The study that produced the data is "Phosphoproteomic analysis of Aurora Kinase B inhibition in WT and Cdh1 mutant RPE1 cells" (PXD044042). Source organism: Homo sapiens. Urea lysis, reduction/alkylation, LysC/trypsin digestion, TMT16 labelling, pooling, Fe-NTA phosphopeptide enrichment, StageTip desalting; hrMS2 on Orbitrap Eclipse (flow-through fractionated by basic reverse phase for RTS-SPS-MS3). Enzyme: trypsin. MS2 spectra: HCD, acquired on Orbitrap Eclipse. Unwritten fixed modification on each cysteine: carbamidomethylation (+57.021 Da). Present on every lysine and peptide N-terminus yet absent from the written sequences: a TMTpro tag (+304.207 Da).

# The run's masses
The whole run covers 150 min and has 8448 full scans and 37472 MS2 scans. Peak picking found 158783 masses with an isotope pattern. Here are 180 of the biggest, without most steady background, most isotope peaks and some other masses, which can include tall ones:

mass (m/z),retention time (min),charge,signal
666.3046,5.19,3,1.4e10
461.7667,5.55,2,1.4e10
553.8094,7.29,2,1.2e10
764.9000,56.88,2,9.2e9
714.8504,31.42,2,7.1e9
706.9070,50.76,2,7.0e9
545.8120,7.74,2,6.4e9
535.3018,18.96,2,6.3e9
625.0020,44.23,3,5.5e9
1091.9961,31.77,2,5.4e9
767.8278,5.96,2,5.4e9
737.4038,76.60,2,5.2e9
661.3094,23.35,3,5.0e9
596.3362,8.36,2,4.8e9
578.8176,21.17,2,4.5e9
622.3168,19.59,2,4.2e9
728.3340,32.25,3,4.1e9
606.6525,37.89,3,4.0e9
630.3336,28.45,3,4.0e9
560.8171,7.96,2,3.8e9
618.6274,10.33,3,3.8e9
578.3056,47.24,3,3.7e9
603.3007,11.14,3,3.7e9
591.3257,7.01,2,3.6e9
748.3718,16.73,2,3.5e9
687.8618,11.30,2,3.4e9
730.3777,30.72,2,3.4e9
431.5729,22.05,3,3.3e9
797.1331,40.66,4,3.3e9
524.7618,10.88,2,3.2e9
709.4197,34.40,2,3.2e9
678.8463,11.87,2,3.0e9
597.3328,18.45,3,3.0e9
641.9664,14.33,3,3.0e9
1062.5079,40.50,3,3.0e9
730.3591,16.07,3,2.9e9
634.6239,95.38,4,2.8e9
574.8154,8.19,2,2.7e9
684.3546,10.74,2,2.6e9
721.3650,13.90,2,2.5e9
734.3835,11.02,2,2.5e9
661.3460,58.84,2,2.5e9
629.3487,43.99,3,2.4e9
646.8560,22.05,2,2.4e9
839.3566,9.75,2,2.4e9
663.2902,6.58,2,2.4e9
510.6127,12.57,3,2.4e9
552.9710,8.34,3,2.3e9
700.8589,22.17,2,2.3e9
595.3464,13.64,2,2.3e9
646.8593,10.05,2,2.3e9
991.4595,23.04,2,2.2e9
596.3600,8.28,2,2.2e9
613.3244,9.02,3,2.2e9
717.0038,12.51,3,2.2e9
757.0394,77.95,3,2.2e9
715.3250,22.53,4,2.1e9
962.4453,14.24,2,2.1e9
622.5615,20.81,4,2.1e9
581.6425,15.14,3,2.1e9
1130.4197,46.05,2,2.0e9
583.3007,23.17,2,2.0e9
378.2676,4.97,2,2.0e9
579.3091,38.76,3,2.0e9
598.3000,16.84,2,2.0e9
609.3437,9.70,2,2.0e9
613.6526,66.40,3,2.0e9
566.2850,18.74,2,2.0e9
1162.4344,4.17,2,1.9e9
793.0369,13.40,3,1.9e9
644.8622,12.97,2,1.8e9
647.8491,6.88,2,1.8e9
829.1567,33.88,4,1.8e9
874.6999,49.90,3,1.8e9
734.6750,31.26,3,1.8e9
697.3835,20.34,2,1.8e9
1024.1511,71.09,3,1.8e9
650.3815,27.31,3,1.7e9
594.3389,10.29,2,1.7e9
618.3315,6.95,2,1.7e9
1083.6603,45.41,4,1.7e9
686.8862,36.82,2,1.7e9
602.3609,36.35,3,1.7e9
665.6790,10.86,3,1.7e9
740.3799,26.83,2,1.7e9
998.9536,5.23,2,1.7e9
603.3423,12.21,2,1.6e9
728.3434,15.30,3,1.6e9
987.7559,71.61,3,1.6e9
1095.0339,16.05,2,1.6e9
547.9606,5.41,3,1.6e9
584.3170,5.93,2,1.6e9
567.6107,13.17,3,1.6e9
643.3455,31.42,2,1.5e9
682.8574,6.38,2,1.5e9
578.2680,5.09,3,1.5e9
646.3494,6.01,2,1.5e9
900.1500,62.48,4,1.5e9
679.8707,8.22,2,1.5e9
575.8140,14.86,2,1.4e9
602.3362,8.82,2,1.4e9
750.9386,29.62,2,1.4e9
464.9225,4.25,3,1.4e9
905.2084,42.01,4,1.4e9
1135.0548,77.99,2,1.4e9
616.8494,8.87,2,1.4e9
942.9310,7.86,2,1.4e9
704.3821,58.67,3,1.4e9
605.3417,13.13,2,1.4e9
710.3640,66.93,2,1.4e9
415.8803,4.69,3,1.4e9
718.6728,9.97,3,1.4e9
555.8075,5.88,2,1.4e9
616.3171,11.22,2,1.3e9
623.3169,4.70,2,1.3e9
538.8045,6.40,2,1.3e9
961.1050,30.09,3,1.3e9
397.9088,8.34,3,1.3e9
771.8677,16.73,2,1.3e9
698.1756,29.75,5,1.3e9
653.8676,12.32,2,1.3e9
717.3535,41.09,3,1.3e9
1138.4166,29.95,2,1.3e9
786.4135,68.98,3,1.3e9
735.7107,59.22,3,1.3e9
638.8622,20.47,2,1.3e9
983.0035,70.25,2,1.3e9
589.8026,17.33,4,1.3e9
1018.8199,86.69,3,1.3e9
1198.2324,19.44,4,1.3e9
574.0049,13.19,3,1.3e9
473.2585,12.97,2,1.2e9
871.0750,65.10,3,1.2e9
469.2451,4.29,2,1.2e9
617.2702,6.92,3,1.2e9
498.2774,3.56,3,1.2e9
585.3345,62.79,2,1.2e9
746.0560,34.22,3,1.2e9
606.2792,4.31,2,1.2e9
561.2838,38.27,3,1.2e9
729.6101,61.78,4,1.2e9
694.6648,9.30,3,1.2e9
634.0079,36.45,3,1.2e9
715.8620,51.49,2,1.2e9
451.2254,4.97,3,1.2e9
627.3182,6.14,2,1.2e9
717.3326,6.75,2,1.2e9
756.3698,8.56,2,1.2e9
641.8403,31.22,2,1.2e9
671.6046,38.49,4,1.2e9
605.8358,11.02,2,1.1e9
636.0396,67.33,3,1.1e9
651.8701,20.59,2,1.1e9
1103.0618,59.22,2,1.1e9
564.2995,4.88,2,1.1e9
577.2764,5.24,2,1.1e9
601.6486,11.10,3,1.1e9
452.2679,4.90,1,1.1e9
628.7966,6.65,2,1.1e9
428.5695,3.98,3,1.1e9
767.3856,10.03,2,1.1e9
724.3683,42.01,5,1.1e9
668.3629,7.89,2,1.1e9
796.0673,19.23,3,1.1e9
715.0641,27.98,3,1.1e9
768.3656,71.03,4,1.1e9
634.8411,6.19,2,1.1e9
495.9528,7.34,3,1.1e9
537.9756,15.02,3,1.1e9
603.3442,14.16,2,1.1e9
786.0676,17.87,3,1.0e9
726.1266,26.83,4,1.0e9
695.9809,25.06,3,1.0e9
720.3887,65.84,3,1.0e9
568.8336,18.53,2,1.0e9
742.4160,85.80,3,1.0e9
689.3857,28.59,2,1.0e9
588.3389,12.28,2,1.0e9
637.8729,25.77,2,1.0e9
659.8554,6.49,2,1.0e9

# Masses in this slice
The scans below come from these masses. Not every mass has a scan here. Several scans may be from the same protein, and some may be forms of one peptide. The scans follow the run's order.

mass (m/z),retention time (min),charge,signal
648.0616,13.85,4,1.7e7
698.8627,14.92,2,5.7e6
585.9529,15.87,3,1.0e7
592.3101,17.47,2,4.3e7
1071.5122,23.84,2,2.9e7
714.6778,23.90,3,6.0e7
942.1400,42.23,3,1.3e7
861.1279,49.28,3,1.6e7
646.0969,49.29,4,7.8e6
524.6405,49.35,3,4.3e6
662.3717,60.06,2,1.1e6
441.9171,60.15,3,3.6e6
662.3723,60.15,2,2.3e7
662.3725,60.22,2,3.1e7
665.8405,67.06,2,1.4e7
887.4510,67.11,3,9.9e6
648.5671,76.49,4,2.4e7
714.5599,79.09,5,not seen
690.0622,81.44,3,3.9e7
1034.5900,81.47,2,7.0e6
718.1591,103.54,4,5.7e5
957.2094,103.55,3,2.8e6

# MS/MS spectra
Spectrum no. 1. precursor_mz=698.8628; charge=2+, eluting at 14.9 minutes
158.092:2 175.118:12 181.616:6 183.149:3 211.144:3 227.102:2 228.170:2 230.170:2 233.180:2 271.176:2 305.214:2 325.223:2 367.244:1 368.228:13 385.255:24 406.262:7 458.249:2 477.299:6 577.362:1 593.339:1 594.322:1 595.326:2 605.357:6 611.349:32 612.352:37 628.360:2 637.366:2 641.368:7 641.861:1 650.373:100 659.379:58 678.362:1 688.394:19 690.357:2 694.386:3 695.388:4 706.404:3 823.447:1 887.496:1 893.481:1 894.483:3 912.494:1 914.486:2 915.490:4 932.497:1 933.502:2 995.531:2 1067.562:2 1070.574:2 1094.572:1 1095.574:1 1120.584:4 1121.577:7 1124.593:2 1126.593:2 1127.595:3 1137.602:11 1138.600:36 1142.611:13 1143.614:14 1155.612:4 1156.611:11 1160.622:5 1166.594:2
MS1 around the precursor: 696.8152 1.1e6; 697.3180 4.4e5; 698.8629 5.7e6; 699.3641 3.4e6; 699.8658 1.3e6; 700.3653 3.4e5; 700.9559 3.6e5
Identified fragments: y1 = 175.12 | y3 = 385.26 | y5 = 611.35 | b1 = 406.26 | b2 = 477.30 | b3 = 605.36 | y1-NH3 = 158.09 | y2-NH3 = 271.18 | y3-H2O = 367.24 | y3-NH3 = 368.23 | y5-H2O = 593.34 | y5-NH3 = 594.32 | y6-H3PO4 = 694.39 | y8-H3PO4 = 893.48 | b4-H3PO4 = 688.39 | b6-H3PO4 = 914.49 | a3 = 577.36 | whole tag = 305.21
Proposed peptides:
1) TAQT[Phospho]PEPLR, probability 99%

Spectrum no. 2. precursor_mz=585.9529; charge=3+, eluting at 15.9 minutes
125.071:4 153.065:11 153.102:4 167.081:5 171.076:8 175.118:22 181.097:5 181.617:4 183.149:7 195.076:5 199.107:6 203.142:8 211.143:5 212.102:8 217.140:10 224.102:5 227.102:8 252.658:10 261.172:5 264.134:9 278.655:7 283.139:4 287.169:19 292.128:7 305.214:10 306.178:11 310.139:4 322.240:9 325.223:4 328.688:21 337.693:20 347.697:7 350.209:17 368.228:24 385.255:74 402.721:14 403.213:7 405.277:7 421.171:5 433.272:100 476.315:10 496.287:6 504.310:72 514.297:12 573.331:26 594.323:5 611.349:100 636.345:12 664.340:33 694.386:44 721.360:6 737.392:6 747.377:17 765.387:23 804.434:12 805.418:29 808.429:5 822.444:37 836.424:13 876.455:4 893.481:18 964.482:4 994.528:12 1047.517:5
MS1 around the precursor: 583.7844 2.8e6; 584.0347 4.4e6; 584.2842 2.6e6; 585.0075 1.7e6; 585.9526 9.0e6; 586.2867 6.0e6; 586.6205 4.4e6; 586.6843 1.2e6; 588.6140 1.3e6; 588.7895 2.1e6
Relative to scan 1, this peptide measures about 359.13 Da heavier. The peaks in common include scan 1's y1, y3 and y5. Moved by the same mass: that scan's b1 to 765.39 (b4 here), b2 to 836.42 (b5 here), b3 to 964.48 (b6 here).
Identified fragments: y1 = 175.12 | y3 = 385.26 | y4 = 514.30 | y5 = 611.35 | y5(2+) = 306.18 | b1 = 433.27 | b2 = 504.31 | b3 = 664.34 | b4 = 765.39 | b5 = 836.42 | b6 = 964.48 | y3-NH3 = 368.23 | y4-H2O = 496.29 | y5-NH3 = 594.32 | y6-H3PO4 = 694.39 | y6-H3PO4(2+) = 347.70 | y7-H3PO4 = 822.44 | y8-H3PO4 = 893.48 | y9-H3PO4 = 994.53 | b4-H2O = 747.38 | b7-H3PO4 = 1047.52 | a1 = 405.28 | a2 = 476.32 | a3 = 636.35 | a4 = 737.39 | a5 = 808.43 | int PL-CO = 183.15 | int PE-CO = 199.11 | int PL = 211.14 | int PE = 227.10 | whole tag = 305.21
Proposed peptides:
1) QACTAQT[Phospho]PEPLR, probability 99%

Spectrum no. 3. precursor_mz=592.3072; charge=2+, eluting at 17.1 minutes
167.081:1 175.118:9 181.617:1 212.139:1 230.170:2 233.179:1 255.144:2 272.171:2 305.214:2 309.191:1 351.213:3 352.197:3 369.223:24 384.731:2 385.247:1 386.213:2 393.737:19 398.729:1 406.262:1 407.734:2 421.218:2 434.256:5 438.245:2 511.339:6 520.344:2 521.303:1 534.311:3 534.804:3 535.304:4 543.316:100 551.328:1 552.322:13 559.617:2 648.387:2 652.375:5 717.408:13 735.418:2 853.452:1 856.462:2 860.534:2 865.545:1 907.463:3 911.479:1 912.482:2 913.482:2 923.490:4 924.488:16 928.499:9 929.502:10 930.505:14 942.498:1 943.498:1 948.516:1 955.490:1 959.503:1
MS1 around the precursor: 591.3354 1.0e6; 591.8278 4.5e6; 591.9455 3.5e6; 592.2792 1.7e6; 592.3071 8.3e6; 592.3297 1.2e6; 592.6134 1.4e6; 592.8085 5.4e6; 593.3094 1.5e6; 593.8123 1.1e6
Identified fragments: y1 = 175.12 | y2 = 272.17 | y3 = 369.22 | b1 = 434.26 | b2 = 535.30 | b3 = 648.39 | y2-NH3 = 255.14 | y3-H2O = 351.21 | y3-NH3 = 352.20 | y4-H3PO4 = 438.25 | y5-H3PO4 = 551.33 | y6-H3PO4 = 652.38 | b4-H3PO4 = 717.41 | a1 = 406.26 | prec-H3PO4(2+) = 543.32 | whole tag = 305.21
Proposed peptides:
1) ETLS[Phospho]PPR, probability 99%

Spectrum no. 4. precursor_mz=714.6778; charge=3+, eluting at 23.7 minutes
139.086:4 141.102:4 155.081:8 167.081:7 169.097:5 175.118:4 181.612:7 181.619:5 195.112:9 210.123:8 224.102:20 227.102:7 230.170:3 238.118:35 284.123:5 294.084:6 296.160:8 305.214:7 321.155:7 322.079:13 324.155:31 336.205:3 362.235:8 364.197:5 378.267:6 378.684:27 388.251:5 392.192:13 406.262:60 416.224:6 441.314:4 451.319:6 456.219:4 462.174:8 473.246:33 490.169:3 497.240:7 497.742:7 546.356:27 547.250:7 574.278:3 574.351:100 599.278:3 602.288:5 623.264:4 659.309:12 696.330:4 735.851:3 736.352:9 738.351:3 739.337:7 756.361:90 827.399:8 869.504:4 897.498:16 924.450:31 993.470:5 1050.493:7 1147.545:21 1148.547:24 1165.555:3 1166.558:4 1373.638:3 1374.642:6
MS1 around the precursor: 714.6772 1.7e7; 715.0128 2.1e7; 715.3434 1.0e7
Identified fragments: y1 = 175.12 | y4 = 416.22 | y5 = 473.25 | y6 = 602.29 | y7 = 659.31 | y8 = 756.36 | y8(2+) = 378.68 | y9 = 827.40 | y10 = 924.45 | y13(2+) = 623.26 | b1 = 406.26 | b3 = 574.35 | b6 = 897.50 | y5-NH3 = 456.22 | y7-H2O(2+) = 321.16 | y8-H2O = 738.35 | y8-NH3 = 739.34 | y11-H3PO4 = 993.47 | y11-H3PO4(2+) = 497.24 | y12-H3PO4 = 1050.49 | y13-H3PO4 = 1147.55 | y13-H3PO4(2+) = 574.28 | y15-H3PO4 = 1373.64 | y16-H3PO4(2+) = 735.85 | a1 = 378.27 | a3 = 546.36 | a6 = 869.50 | int PA-CO = 141.10 | int PG = 155.08 | int PA = 169.10 | int PP = 195.11 | int PE = 227.10 | int EPG = 284.12 | int PGS[Phospho] = 322.08 | int PPE = 324.16 | int PGS[Phospho]PA = 490.17 | whole tag = 305.21 | y11-H3PO4(2+) M+1 = 497.74 | y13-H3PO4 M+1 = 1148.55
Proposed peptides:
1) TPAPPEPGS[Phospho]PAPGEGPSGR, probability 99%

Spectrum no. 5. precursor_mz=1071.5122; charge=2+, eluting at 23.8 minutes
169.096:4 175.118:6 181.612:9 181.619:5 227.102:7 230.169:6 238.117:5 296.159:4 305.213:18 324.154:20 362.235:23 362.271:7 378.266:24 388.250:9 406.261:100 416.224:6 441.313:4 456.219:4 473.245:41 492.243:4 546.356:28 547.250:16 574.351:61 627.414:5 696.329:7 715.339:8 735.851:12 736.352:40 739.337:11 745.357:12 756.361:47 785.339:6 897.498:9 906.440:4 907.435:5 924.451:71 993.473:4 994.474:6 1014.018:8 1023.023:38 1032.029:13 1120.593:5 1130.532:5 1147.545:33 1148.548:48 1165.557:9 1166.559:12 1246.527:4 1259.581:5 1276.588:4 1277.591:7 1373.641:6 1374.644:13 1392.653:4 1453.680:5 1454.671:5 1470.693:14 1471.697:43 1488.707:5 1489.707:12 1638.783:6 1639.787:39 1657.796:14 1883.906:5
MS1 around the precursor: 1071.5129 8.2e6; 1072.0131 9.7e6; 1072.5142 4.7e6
The same neutral mass as scan 4, in a different charge state and at about the same time. Shared peaks include scan 4's b1, b3, b6, y1, y4, y5, y8 and y10.
Identified fragments: y1 = 175.12 | y4 = 416.22 | y5 = 473.25 | y8 = 756.36 | y10 = 924.45 | b1 = 406.26 | b3 = 574.35 | b6 = 897.50 | y5-NH3 = 456.22 | y8-NH3 = 739.34 | y10-H2O = 906.44 | y11-H3PO4 = 993.47 | y13-H3PO4 = 1147.55 | y14-H3PO4 = 1276.59 | y15-H3PO4 = 1373.64 | y16-H3PO4 = 1470.69 | y16-H3PO4(2+) = 735.85 | y18-H3PO4 = 1638.78 | b9-H3PO4 = 1120.59 | a1 = 378.27 | a3 = 546.36 | int PA = 169.10 | int PE = 227.10 | int PPE = 324.15 | int PAPPE = 492.24 | whole tag = 305.21
Proposed peptides:
1) TPAPPEPGS[Phospho]PAPGEGPSGR, probability 99%

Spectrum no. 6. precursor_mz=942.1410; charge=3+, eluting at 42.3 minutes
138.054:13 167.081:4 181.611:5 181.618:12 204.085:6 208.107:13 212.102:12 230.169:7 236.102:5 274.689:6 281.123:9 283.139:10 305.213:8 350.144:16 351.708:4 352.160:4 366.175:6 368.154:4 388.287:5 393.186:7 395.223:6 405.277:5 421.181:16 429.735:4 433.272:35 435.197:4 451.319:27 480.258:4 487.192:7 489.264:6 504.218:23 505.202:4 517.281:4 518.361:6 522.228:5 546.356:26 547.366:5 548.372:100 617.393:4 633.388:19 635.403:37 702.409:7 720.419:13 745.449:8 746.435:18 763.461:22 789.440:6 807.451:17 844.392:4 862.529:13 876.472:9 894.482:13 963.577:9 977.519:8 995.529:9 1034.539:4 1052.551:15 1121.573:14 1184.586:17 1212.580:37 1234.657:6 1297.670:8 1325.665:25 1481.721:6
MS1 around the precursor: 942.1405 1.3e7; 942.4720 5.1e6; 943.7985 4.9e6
Identified fragments: y1 = 451.32 | y2 = 548.37 | y2(2+) = 274.69 | y3 = 635.40 | y4 = 763.46 | y5 = 862.53 | y6 = 963.58 | b1 = 433.27 | b2 = 546.36 | b3 = 633.39 | b4 = 720.42 | b5 = 807.45 | b6 = 894.48 | b7 = 995.53 | b8 = 1052.55 | b9 = 1212.58 | b10 = 1325.67 | y3-H2O = 617.39 | y4-H2O = 745.45 | y4-NH3 = 746.44 | b4-H2O = 702.41 | b5-H2O = 789.44 | b6-H2O = 876.47 | b7-H2O = 977.52 | b8-H2O = 1034.54 | b12-H3PO4 = 1481.72 | a1 = 405.28 | a2 = 518.36 | a9 = 1184.59 | a10 = 1297.67 | int PN = 212.10 | int PNA = 283.14 | whole tag = 305.21
Proposed peptides:
1) QISSSSTGCLSS[Phospho]PNATVQSPK, probability 85%
2) QISSSSTGCLS[Phospho]SPNATVQSPK, probability 15%
The site of the modification is ambiguous.

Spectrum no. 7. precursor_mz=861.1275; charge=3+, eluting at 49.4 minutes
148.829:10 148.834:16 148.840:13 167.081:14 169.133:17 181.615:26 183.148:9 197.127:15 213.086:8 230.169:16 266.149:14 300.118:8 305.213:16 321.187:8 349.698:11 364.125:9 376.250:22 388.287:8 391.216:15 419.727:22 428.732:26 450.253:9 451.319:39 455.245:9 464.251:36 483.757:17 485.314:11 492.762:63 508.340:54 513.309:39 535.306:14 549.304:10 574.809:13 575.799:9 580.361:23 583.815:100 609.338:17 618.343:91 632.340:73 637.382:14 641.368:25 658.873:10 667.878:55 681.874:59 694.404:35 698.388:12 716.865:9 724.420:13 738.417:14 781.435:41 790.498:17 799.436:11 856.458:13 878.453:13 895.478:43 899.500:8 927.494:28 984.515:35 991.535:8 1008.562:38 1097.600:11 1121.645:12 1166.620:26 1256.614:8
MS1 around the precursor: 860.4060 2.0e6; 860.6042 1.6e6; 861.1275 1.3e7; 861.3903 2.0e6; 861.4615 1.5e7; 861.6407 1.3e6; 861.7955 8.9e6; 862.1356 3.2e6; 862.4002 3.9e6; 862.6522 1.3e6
Identified fragments: y1 = 451.32 | y2 = 508.34 | y3 = 637.38 | y4 = 694.40 | y5 = 781.44 | y6 = 895.48 | y7 = 1008.56 | y8 = 1121.65 | b1 = 376.25 | b2 = 513.31 | b3 = 641.37 | b3(2+) = 321.19 | b4 = 698.39 | b4(2+) = 349.70 | b5 = 799.44 | b6 = 856.46 | b6(2+) = 428.73 | b7 = 927.49 | b7(2+) = 464.25 | b8 = 984.52 | b8(2+) = 492.76 | b9 = 1097.60 | b9(2+) = 549.30 | y6-NH3 = 878.45 | y7-NH3 = 991.54 | b6-H2O(2+) = 419.73 | b7-H2O(2+) = 455.25 | b8-H2O(2+) = 483.76 | b10-H3PO4 = 1166.62 | b10-H3PO4(2+) = 583.82 | b11-H3PO4(2+) = 632.34 | b12-H3PO4(2+) = 681.87 | b13-H3PO4(2+) = 738.42 | a2 = 485.31 | a7 = 899.50 | int PV-CO = 169.13 | int PV = 197.13 | int S[Phospho]PV = 364.13 | whole tag = 305.21
Proposed peptides:
1) AHQGTGAGIS[Phospho]PVILNSGEGK, probability 99%

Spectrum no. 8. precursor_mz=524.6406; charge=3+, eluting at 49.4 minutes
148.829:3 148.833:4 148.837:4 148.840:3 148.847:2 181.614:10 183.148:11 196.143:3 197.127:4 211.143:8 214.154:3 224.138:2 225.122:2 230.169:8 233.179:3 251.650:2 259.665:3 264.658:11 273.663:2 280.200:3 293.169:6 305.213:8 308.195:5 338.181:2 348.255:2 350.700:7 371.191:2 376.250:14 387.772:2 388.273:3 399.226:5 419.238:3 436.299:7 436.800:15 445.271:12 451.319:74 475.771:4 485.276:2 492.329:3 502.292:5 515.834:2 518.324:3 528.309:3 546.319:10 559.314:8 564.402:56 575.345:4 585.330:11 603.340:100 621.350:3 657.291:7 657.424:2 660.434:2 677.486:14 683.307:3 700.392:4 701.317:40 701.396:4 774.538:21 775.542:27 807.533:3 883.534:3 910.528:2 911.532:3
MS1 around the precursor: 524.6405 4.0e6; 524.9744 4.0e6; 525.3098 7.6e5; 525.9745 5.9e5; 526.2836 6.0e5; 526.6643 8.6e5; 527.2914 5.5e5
Identified fragments: y1 = 451.32 | y2 = 564.40 | y3 = 677.49 | y4 = 774.54 | y4(2+) = 387.77 | y5(2+) = 436.30 | b1 = 376.25 | b4 = 701.32 | b2-H3PO4 = 445.27 | b3-H3PO4 = 546.32 | b4-H3PO4 = 603.34 | b4-H2O = 683.31 | b5-H3PO4 = 700.39 | b7-H3PO4 = 910.53 | a1 = 348.26 | int PL-CO = 183.15 | int PL = 211.14 | int PPL = 308.20 | whole tag = 305.21
Proposed peptides:
1) AS[Phospho]TGPPLIK, probability 95%
2) AST[Phospho]GPPLIK, probability 5%
The site of the modification is ambiguous.

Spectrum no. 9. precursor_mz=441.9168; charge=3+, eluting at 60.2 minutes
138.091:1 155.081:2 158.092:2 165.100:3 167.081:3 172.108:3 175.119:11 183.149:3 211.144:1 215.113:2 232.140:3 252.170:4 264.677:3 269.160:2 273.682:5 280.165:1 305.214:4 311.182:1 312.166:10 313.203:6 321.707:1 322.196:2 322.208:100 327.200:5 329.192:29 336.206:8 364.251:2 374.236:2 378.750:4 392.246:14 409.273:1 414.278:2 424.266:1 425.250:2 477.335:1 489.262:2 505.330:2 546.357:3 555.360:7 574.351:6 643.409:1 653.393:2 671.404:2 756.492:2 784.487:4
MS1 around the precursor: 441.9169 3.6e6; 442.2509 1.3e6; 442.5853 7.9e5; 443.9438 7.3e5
Identified fragments: y1 = 175.12 | y2 = 232.14 | y3 = 329.19 | y3(2+) = 165.10 | y5 = 555.36 | b1 = 392.25 | b2 = 505.33 | y1-NH3 = 158.09 | y2-NH3 = 215.11 | y3-H2O = 311.18 | y3-NH3 = 312.17 | y4-H2O = 424.27 | y4-NH3 = 425.25 | b3-H3PO4 = 574.35 | b4-H3PO4 = 671.40 | b5-H3PO4 = 784.49 | a1 = 364.25 | a2 = 477.34 | whole tag = 305.21
Proposed peptides:
1) SLS[Phospho]PILPGR, probability 99%

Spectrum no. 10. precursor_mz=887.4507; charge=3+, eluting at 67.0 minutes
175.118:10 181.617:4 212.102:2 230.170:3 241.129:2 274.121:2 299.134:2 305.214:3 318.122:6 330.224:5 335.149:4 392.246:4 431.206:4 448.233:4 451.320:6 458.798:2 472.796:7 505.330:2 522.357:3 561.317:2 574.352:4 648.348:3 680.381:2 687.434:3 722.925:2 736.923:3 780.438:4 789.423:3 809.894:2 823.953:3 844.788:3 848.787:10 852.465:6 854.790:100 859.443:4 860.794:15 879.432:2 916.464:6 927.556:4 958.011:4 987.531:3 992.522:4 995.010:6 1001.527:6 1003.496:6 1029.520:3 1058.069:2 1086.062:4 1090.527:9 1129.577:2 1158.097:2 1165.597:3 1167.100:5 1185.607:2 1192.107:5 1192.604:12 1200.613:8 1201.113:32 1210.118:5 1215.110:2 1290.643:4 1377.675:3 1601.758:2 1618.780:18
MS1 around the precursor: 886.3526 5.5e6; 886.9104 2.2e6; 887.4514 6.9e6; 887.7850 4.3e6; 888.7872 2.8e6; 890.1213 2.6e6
Identified fragments: y1 = 175.12 | y2 = 335.15 | y3 = 448.23 | y4 = 561.32 | y5 = 648.35 | y7 = 859.44 | y8 = 916.46 | y9 = 1003.50 | y10 = 1090.53 | y12 = 1290.64 | y13 = 1377.68 | y16 = 1618.78 | y16(2+) = 809.89 | y19(2+) = 995.01 | b1 = 392.25 | b2 = 505.33 | y2-NH3 = 318.12 | y3-NH3 = 431.21 | y11-H2O = 1185.61 | y16-NH3 = 1601.76 | y17-NH3(2+) = 879.43 | y20-H3PO4(2+) = 1029.52 | y21-H3PO4(2+) = 1086.06 | b3-H3PO4 = 574.35 | b4-H3PO4 = 687.43 | b6-H3PO4(2+) = 472.80 | b11-H3PO4(2+) = 680.38 | b12-H3PO4(2+) = 736.92 | b13-H3PO4(2+) = 780.44 | b14-H3PO4(2+) = 823.95 | b15-H3PO4(2+) = 852.47 | b17-H3PO4(2+) = 958.01 | b18-H3PO4(2+) = 1001.53 | b19-H3PO4(2+) = 1058.07 | prec-H3PO4(3+) = 854.79 | int PN = 212.10 | int LC = 274.12 | int PNS = 299.13 | whole tag = 305.21
Proposed peptides:
1) SIS[Phospho]LTRPGSSSLSSGPNSILCR, probability 98%

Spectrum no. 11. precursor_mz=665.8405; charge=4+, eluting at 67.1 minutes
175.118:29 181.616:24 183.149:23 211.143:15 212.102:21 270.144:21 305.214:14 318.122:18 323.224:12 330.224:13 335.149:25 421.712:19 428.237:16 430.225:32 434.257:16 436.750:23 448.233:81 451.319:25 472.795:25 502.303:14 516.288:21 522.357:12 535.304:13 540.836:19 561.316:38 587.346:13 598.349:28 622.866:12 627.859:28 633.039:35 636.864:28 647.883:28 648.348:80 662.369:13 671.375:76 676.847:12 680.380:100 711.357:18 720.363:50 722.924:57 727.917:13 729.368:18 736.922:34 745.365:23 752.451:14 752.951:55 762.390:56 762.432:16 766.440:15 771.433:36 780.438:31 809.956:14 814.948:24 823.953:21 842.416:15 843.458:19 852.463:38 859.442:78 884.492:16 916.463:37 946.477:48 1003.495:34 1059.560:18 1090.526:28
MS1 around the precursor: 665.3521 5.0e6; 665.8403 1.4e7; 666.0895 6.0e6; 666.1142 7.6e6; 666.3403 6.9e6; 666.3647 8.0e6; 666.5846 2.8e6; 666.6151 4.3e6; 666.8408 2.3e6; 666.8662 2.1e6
The same neutral mass as scan 10, in a different charge state and at about the same time. A modification may sit on another residue here, which would move the fragments between the two sites. Shared peaks include scan 10's y2, y3, y4, y5, y7, y8, y9 and y10.
Identified fragments: y1 = 175.12 | y2 = 335.15 | y3 = 448.23 | y4 = 561.32 | y5 = 648.35 | y6 = 762.39 | y7 = 859.44 | y7(2+) = 430.23 | y8 = 916.46 | y9 = 1003.50 | y10 = 1090.53 | b11(2+) = 729.37 | y2-NH3 = 318.12 | y6-NH3 = 745.37 | y7-NH3 = 842.42 | y7-NH3(2+) = 421.71 | b6-H3PO4(2+) = 472.80 | b10-H3PO4(2+) = 636.86 | b10-H2O(2+) = 676.85 | b11-H3PO4(2+) = 680.38 | b11-H2O(2+) = 720.36 | b12-H3PO4(2+) = 736.92 | b13-H3PO4(2+) = 780.44 | b14-H3PO4(2+) = 823.95 | b15-H3PO4(2+) = 852.46 | int PN = 212.10 | whole tag = 305.21
Proposed peptides:
1) S[Phospho]ISLTRPGSSSLSSGPNSILCR, probability 75%
2) SIS[Phospho]LTRPGSSSLSSGPNSILCR, probability 20%
The site of the modification is ambiguous.

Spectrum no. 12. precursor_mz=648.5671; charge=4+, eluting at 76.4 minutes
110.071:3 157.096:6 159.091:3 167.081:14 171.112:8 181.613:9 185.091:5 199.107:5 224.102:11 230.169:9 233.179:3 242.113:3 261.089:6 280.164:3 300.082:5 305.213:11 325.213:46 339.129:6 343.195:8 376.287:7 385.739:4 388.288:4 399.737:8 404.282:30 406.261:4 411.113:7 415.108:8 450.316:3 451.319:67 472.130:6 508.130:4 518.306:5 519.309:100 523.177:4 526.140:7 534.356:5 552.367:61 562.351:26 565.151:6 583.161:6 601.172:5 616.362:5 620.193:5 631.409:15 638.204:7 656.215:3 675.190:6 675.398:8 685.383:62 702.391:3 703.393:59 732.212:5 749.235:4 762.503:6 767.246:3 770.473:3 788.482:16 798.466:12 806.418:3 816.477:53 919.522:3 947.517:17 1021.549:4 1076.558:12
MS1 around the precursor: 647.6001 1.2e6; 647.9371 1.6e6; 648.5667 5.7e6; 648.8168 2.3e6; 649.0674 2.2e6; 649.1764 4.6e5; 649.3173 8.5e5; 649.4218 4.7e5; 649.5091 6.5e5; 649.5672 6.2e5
Identified fragments: y1 = 451.32 | y2 = 552.37 | y3(2+) = 325.21 | y4 = 762.50 | b1 = 404.28 | b2 = 519.31 | b3 = 616.36 | b4 = 703.39 | b5 = 816.48 | b6 = 947.52 | b7 = 1076.56 | y2-H2O = 534.36 | y3-H2O = 631.41 | b4-H2O = 685.38 | b5-H2O = 798.47 | a1 = 376.29 | a4 = 675.40 | a5 = 788.48 | a6 = 919.52 | int PS-CO = 157.10 | int PS-H2O = 167.08 | int PT-CO = 171.11 | int PS = 185.09 | int PT = 199.11 | int GPS-H2O = 224.10 | int GPS = 242.11 | int ME = 261.09 | whole tag = 305.21
Proposed peptides:
1) VDPSLMEDS[Phospho]DDGPSLPTK, probability 50%
2) VDPSLMEDSDDGPS[Phospho]LPTK, probability 50%
The site of the modification is ambiguous.

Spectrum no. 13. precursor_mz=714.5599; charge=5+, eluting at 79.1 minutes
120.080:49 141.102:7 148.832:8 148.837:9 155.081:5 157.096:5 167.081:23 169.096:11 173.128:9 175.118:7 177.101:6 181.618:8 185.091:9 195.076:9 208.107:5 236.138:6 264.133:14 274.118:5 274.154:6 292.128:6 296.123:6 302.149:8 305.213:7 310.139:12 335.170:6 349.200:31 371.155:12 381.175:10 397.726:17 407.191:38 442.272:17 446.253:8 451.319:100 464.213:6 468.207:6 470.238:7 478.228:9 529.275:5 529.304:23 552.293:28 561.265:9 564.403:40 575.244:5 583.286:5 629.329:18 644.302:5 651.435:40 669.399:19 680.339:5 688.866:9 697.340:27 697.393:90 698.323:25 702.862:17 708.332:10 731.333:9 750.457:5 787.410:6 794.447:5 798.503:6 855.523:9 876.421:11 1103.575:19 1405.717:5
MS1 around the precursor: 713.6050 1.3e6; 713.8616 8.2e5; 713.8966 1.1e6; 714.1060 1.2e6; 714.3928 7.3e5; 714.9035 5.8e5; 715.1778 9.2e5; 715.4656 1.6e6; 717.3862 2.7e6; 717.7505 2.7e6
Identified fragments: y1 = 451.32 | y2 = 564.40 | y3 = 651.44 | y4 = 798.50 | y5 = 855.52 | b1 = 442.27 | b2 = 529.30 | b4 = 697.39 | b4(2+) = 349.20 | b5 = 794.45 | b5(2+) = 397.73 | b6(2+) = 446.25 | b8 = 1103.58 | b8(2+) = 552.29 | b10(2+) = 629.33 | b11(2+) = 702.86 | a4 = 669.40 | int PA-CO = 141.10 | int PG = 155.08 | int SP-CO = 157.10 | int SP-H2O = 167.08 | int PA = 169.10 | int SP = 185.09 | int GFS-H2O = 274.12 | int GFS = 292.13 | int PGF = 302.15 | int PPD = 310.14 | int PADS = 371.16 | int PPAD = 381.18 | int PPPD = 407.19 | int PPDPG = 464.21 | int PPADS = 468.21 | int PGFPA = 470.24 | int PPPAD = 478.23 | int PPPDPG = 561.27 | imm. F = 120.08 | whole tag = 305.21
Proposed peptides:
1) HSPAPPPDPGFPAPS[Phospho]PPPADSPSEGFSLK, probability 50%
2) HSPAPPPDPGFPAPSPPPADS[Phospho]PSEGFSLK, probability 30%
3) HSPAPPPDPGFPAPSPPPADSPS[Phospho]EGFSLK, probability 5%
The site of the modification is ambiguous.

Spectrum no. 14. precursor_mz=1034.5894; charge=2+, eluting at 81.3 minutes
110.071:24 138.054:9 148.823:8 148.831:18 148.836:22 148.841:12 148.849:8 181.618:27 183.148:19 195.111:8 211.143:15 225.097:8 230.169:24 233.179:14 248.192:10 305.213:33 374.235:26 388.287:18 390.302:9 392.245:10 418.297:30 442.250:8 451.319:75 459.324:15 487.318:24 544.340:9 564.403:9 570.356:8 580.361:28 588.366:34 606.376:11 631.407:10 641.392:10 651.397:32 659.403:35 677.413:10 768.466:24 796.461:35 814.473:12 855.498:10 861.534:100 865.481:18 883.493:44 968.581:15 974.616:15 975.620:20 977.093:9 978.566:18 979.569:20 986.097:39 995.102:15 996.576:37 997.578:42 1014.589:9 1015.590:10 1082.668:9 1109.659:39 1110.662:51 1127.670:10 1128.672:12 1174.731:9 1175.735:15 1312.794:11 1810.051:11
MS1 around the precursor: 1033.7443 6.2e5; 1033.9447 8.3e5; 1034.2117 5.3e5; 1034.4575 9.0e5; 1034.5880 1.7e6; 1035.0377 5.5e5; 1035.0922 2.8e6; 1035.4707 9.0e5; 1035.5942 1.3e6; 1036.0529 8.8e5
Identified fragments: y1 = 451.32 | y2 = 580.36 | y3 = 651.40 | y5 = 861.53 | y6 = 974.62 | b1 = 392.25 | b3 = 606.38 | b4 = 677.41 | b5 = 814.47 | b2-H2O = 487.32 | b3-H2O = 588.37 | b4-H2O = 659.40 | b5-H2O = 796.46 | b6-H3PO4 = 883.49 | b6-H3PO4(2+) = 442.25 | b7-H3PO4 = 996.58 | b8-H3PO4 = 1109.66 | int LP-CO = 183.15 | int LP = 211.14 | imm. H = 110.07 | whole tag = 305.21 | b7-H3PO4 M+1 = 997.58 | b8-H3PO4 M+1 = 1110.66
Proposed peptides:
1) SLTAHS[Phospho]LLPLAEK, probability 90%

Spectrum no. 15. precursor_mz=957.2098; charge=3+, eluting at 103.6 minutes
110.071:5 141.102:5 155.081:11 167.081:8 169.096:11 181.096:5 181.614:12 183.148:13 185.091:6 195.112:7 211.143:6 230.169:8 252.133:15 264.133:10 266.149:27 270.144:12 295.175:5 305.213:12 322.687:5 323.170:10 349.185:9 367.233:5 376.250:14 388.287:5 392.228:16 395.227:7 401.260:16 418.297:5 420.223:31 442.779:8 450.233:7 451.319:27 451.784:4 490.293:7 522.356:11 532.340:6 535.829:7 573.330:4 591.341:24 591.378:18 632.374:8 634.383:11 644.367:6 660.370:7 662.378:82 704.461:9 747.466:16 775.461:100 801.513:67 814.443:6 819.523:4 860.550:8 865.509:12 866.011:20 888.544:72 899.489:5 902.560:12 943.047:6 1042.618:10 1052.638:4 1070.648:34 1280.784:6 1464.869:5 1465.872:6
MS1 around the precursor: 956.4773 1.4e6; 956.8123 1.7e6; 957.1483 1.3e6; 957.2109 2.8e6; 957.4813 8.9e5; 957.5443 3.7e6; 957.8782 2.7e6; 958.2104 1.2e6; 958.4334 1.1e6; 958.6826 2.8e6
Identified fragments: y1 = 451.32 | y2 = 522.36 | y5 = 899.49 | b1 = 376.25 | b3 = 490.29 | b4 = 591.34 | b5 = 662.38 | b6 = 775.46 | b7 = 888.54 | b9 = 1042.62 | y3-H3PO4 = 591.38 | y4-H3PO4 = 704.46 | y5-H3PO4 = 801.51 | y5-H3PO4(2+) = 401.26 | y6-H3PO4 = 902.56 | y6-H3PO4(2+) = 451.78 | y8-H3PO4 = 1070.65 | y8-H3PO4(2+) = 535.83 | y10-H3PO4 = 1280.78 | y12-H3PO4 = 1464.87 | y15-H3PO4(2+) = 865.51 | b4-H2O = 573.33 | b5-H2O = 644.37 | a5 = 634.38 | a6 = 747.47 | a7 = 860.55 | int PA-CO = 141.10 | int PG = 155.08 | int PS-H2O = 167.08 | int PA = 169.10 | int LP-CO = 183.15 | int PS = 185.09 | int PP = 195.11 | int LP = 211.14 | int PGP = 252.13 | int PPA = 266.15 | int PAT = 270.14 | int GPPA = 323.17 | int PGPP = 349.19 | int PSPL = 395.23 | int PGPPA = 420.22 | int PPAPS = 450.23 | whole tag = 305.21 | y15-H3PO4(2+) M+1 = 866.01 | y12-H3PO4 M+1 = 1465.87
Proposed peptides:
1) AGGTALLPGPPAPSPLPATPLS[Phospho]AK, probability 99%

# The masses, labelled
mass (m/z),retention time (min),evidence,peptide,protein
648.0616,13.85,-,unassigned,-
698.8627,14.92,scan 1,TAQT[Phospho]PEPLR,IQGAP3
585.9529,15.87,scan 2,QACTAQT[Phospho]PEPLR,IQGAP3
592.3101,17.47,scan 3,ETLS[Phospho]PPR,TFPT
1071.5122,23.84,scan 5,TPAPPEPGS[Phospho]PAPGEGPSGR,TFPT
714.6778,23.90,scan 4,TPAPPEPGS[Phospho]PAPGEGPSGR,TFPT
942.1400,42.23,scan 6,QISSSSTGCLSS[Phospho]PNATVQSPK (site uncertain),IVNS1ABP
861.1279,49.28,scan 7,AHQGTGAGIS[Phospho]PVILNSGEGK,DCP1B
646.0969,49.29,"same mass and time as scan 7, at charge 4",AHQGTGAGIS[Phospho]PVILNSGEGK,DCP1B
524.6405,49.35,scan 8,AS[Phospho]TGPPLIK (site uncertain),PLEKHA2
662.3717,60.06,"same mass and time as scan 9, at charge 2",SLS[Phospho]PILPGR,ARHGEF18
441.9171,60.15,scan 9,SLS[Phospho]PILPGR,ARHGEF18
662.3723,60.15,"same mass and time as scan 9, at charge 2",SLS[Phospho]PILPGR,ARHGEF18
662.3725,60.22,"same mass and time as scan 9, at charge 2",SLS[Phospho]PILPGR,ARHGEF18
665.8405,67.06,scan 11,S[Phospho]ISLTRPGSSSLSSGPNSILCR (site uncertain),PLEKHA2
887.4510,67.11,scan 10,SIS[Phospho]LTRPGSSSLSSGPNSILCR,PLEKHA2
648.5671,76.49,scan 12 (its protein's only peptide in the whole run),VDPSLMEDS[Phospho]DDGPSLPTK (site uncertain),RER1 (rests on one peptide)
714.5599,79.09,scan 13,HSPAPPPDPGFPAPS[Phospho]PPPADSPSEGFSLK (site uncertain),ARHGEF18
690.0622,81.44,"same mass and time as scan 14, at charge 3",SLTAHS[Phospho]LLPLAEK,IQGAP3
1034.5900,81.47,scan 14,SLTAHS[Phospho]LLPLAEK,IQGAP3
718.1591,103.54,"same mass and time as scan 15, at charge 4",AGGTALLPGPPAPSPLPATPLS[Phospho]AK,ARHGEF18
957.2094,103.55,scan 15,AGGTALLPGPPAPSPLPATPLS[Phospho]AK,ARHGEF18

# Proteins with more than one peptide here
- Scans 1, 2 and 14: 3 peptides of Ras GTPase-activating-like protein IQGAP3 (IQGAP3, Q86VI3). These scans cover residues 1409-1420 and 1424-1436 of its 1631 residues.
- Scans 3, 4 and 5: 2 peptides of TCF3 fusion partner (TFPT, P0C1Z6). These scans cover residues 164-170 and 172-190 of its 253 residues.
- Scans 8, 10 and 11: 2 peptides of Pleckstrin homology domain-containing family A member 2 (PLEKHA2, Q9HB19). These scans cover residues 193-201 and 312-333 of its 425 residues.
- Scans 9, 13 and 15: 3 peptides of Rho guanine nucleotide exchange factor 18 (ARHGEF18, Q6ZSZ5). These scans cover residues 1289-1350 of its 1361 residues.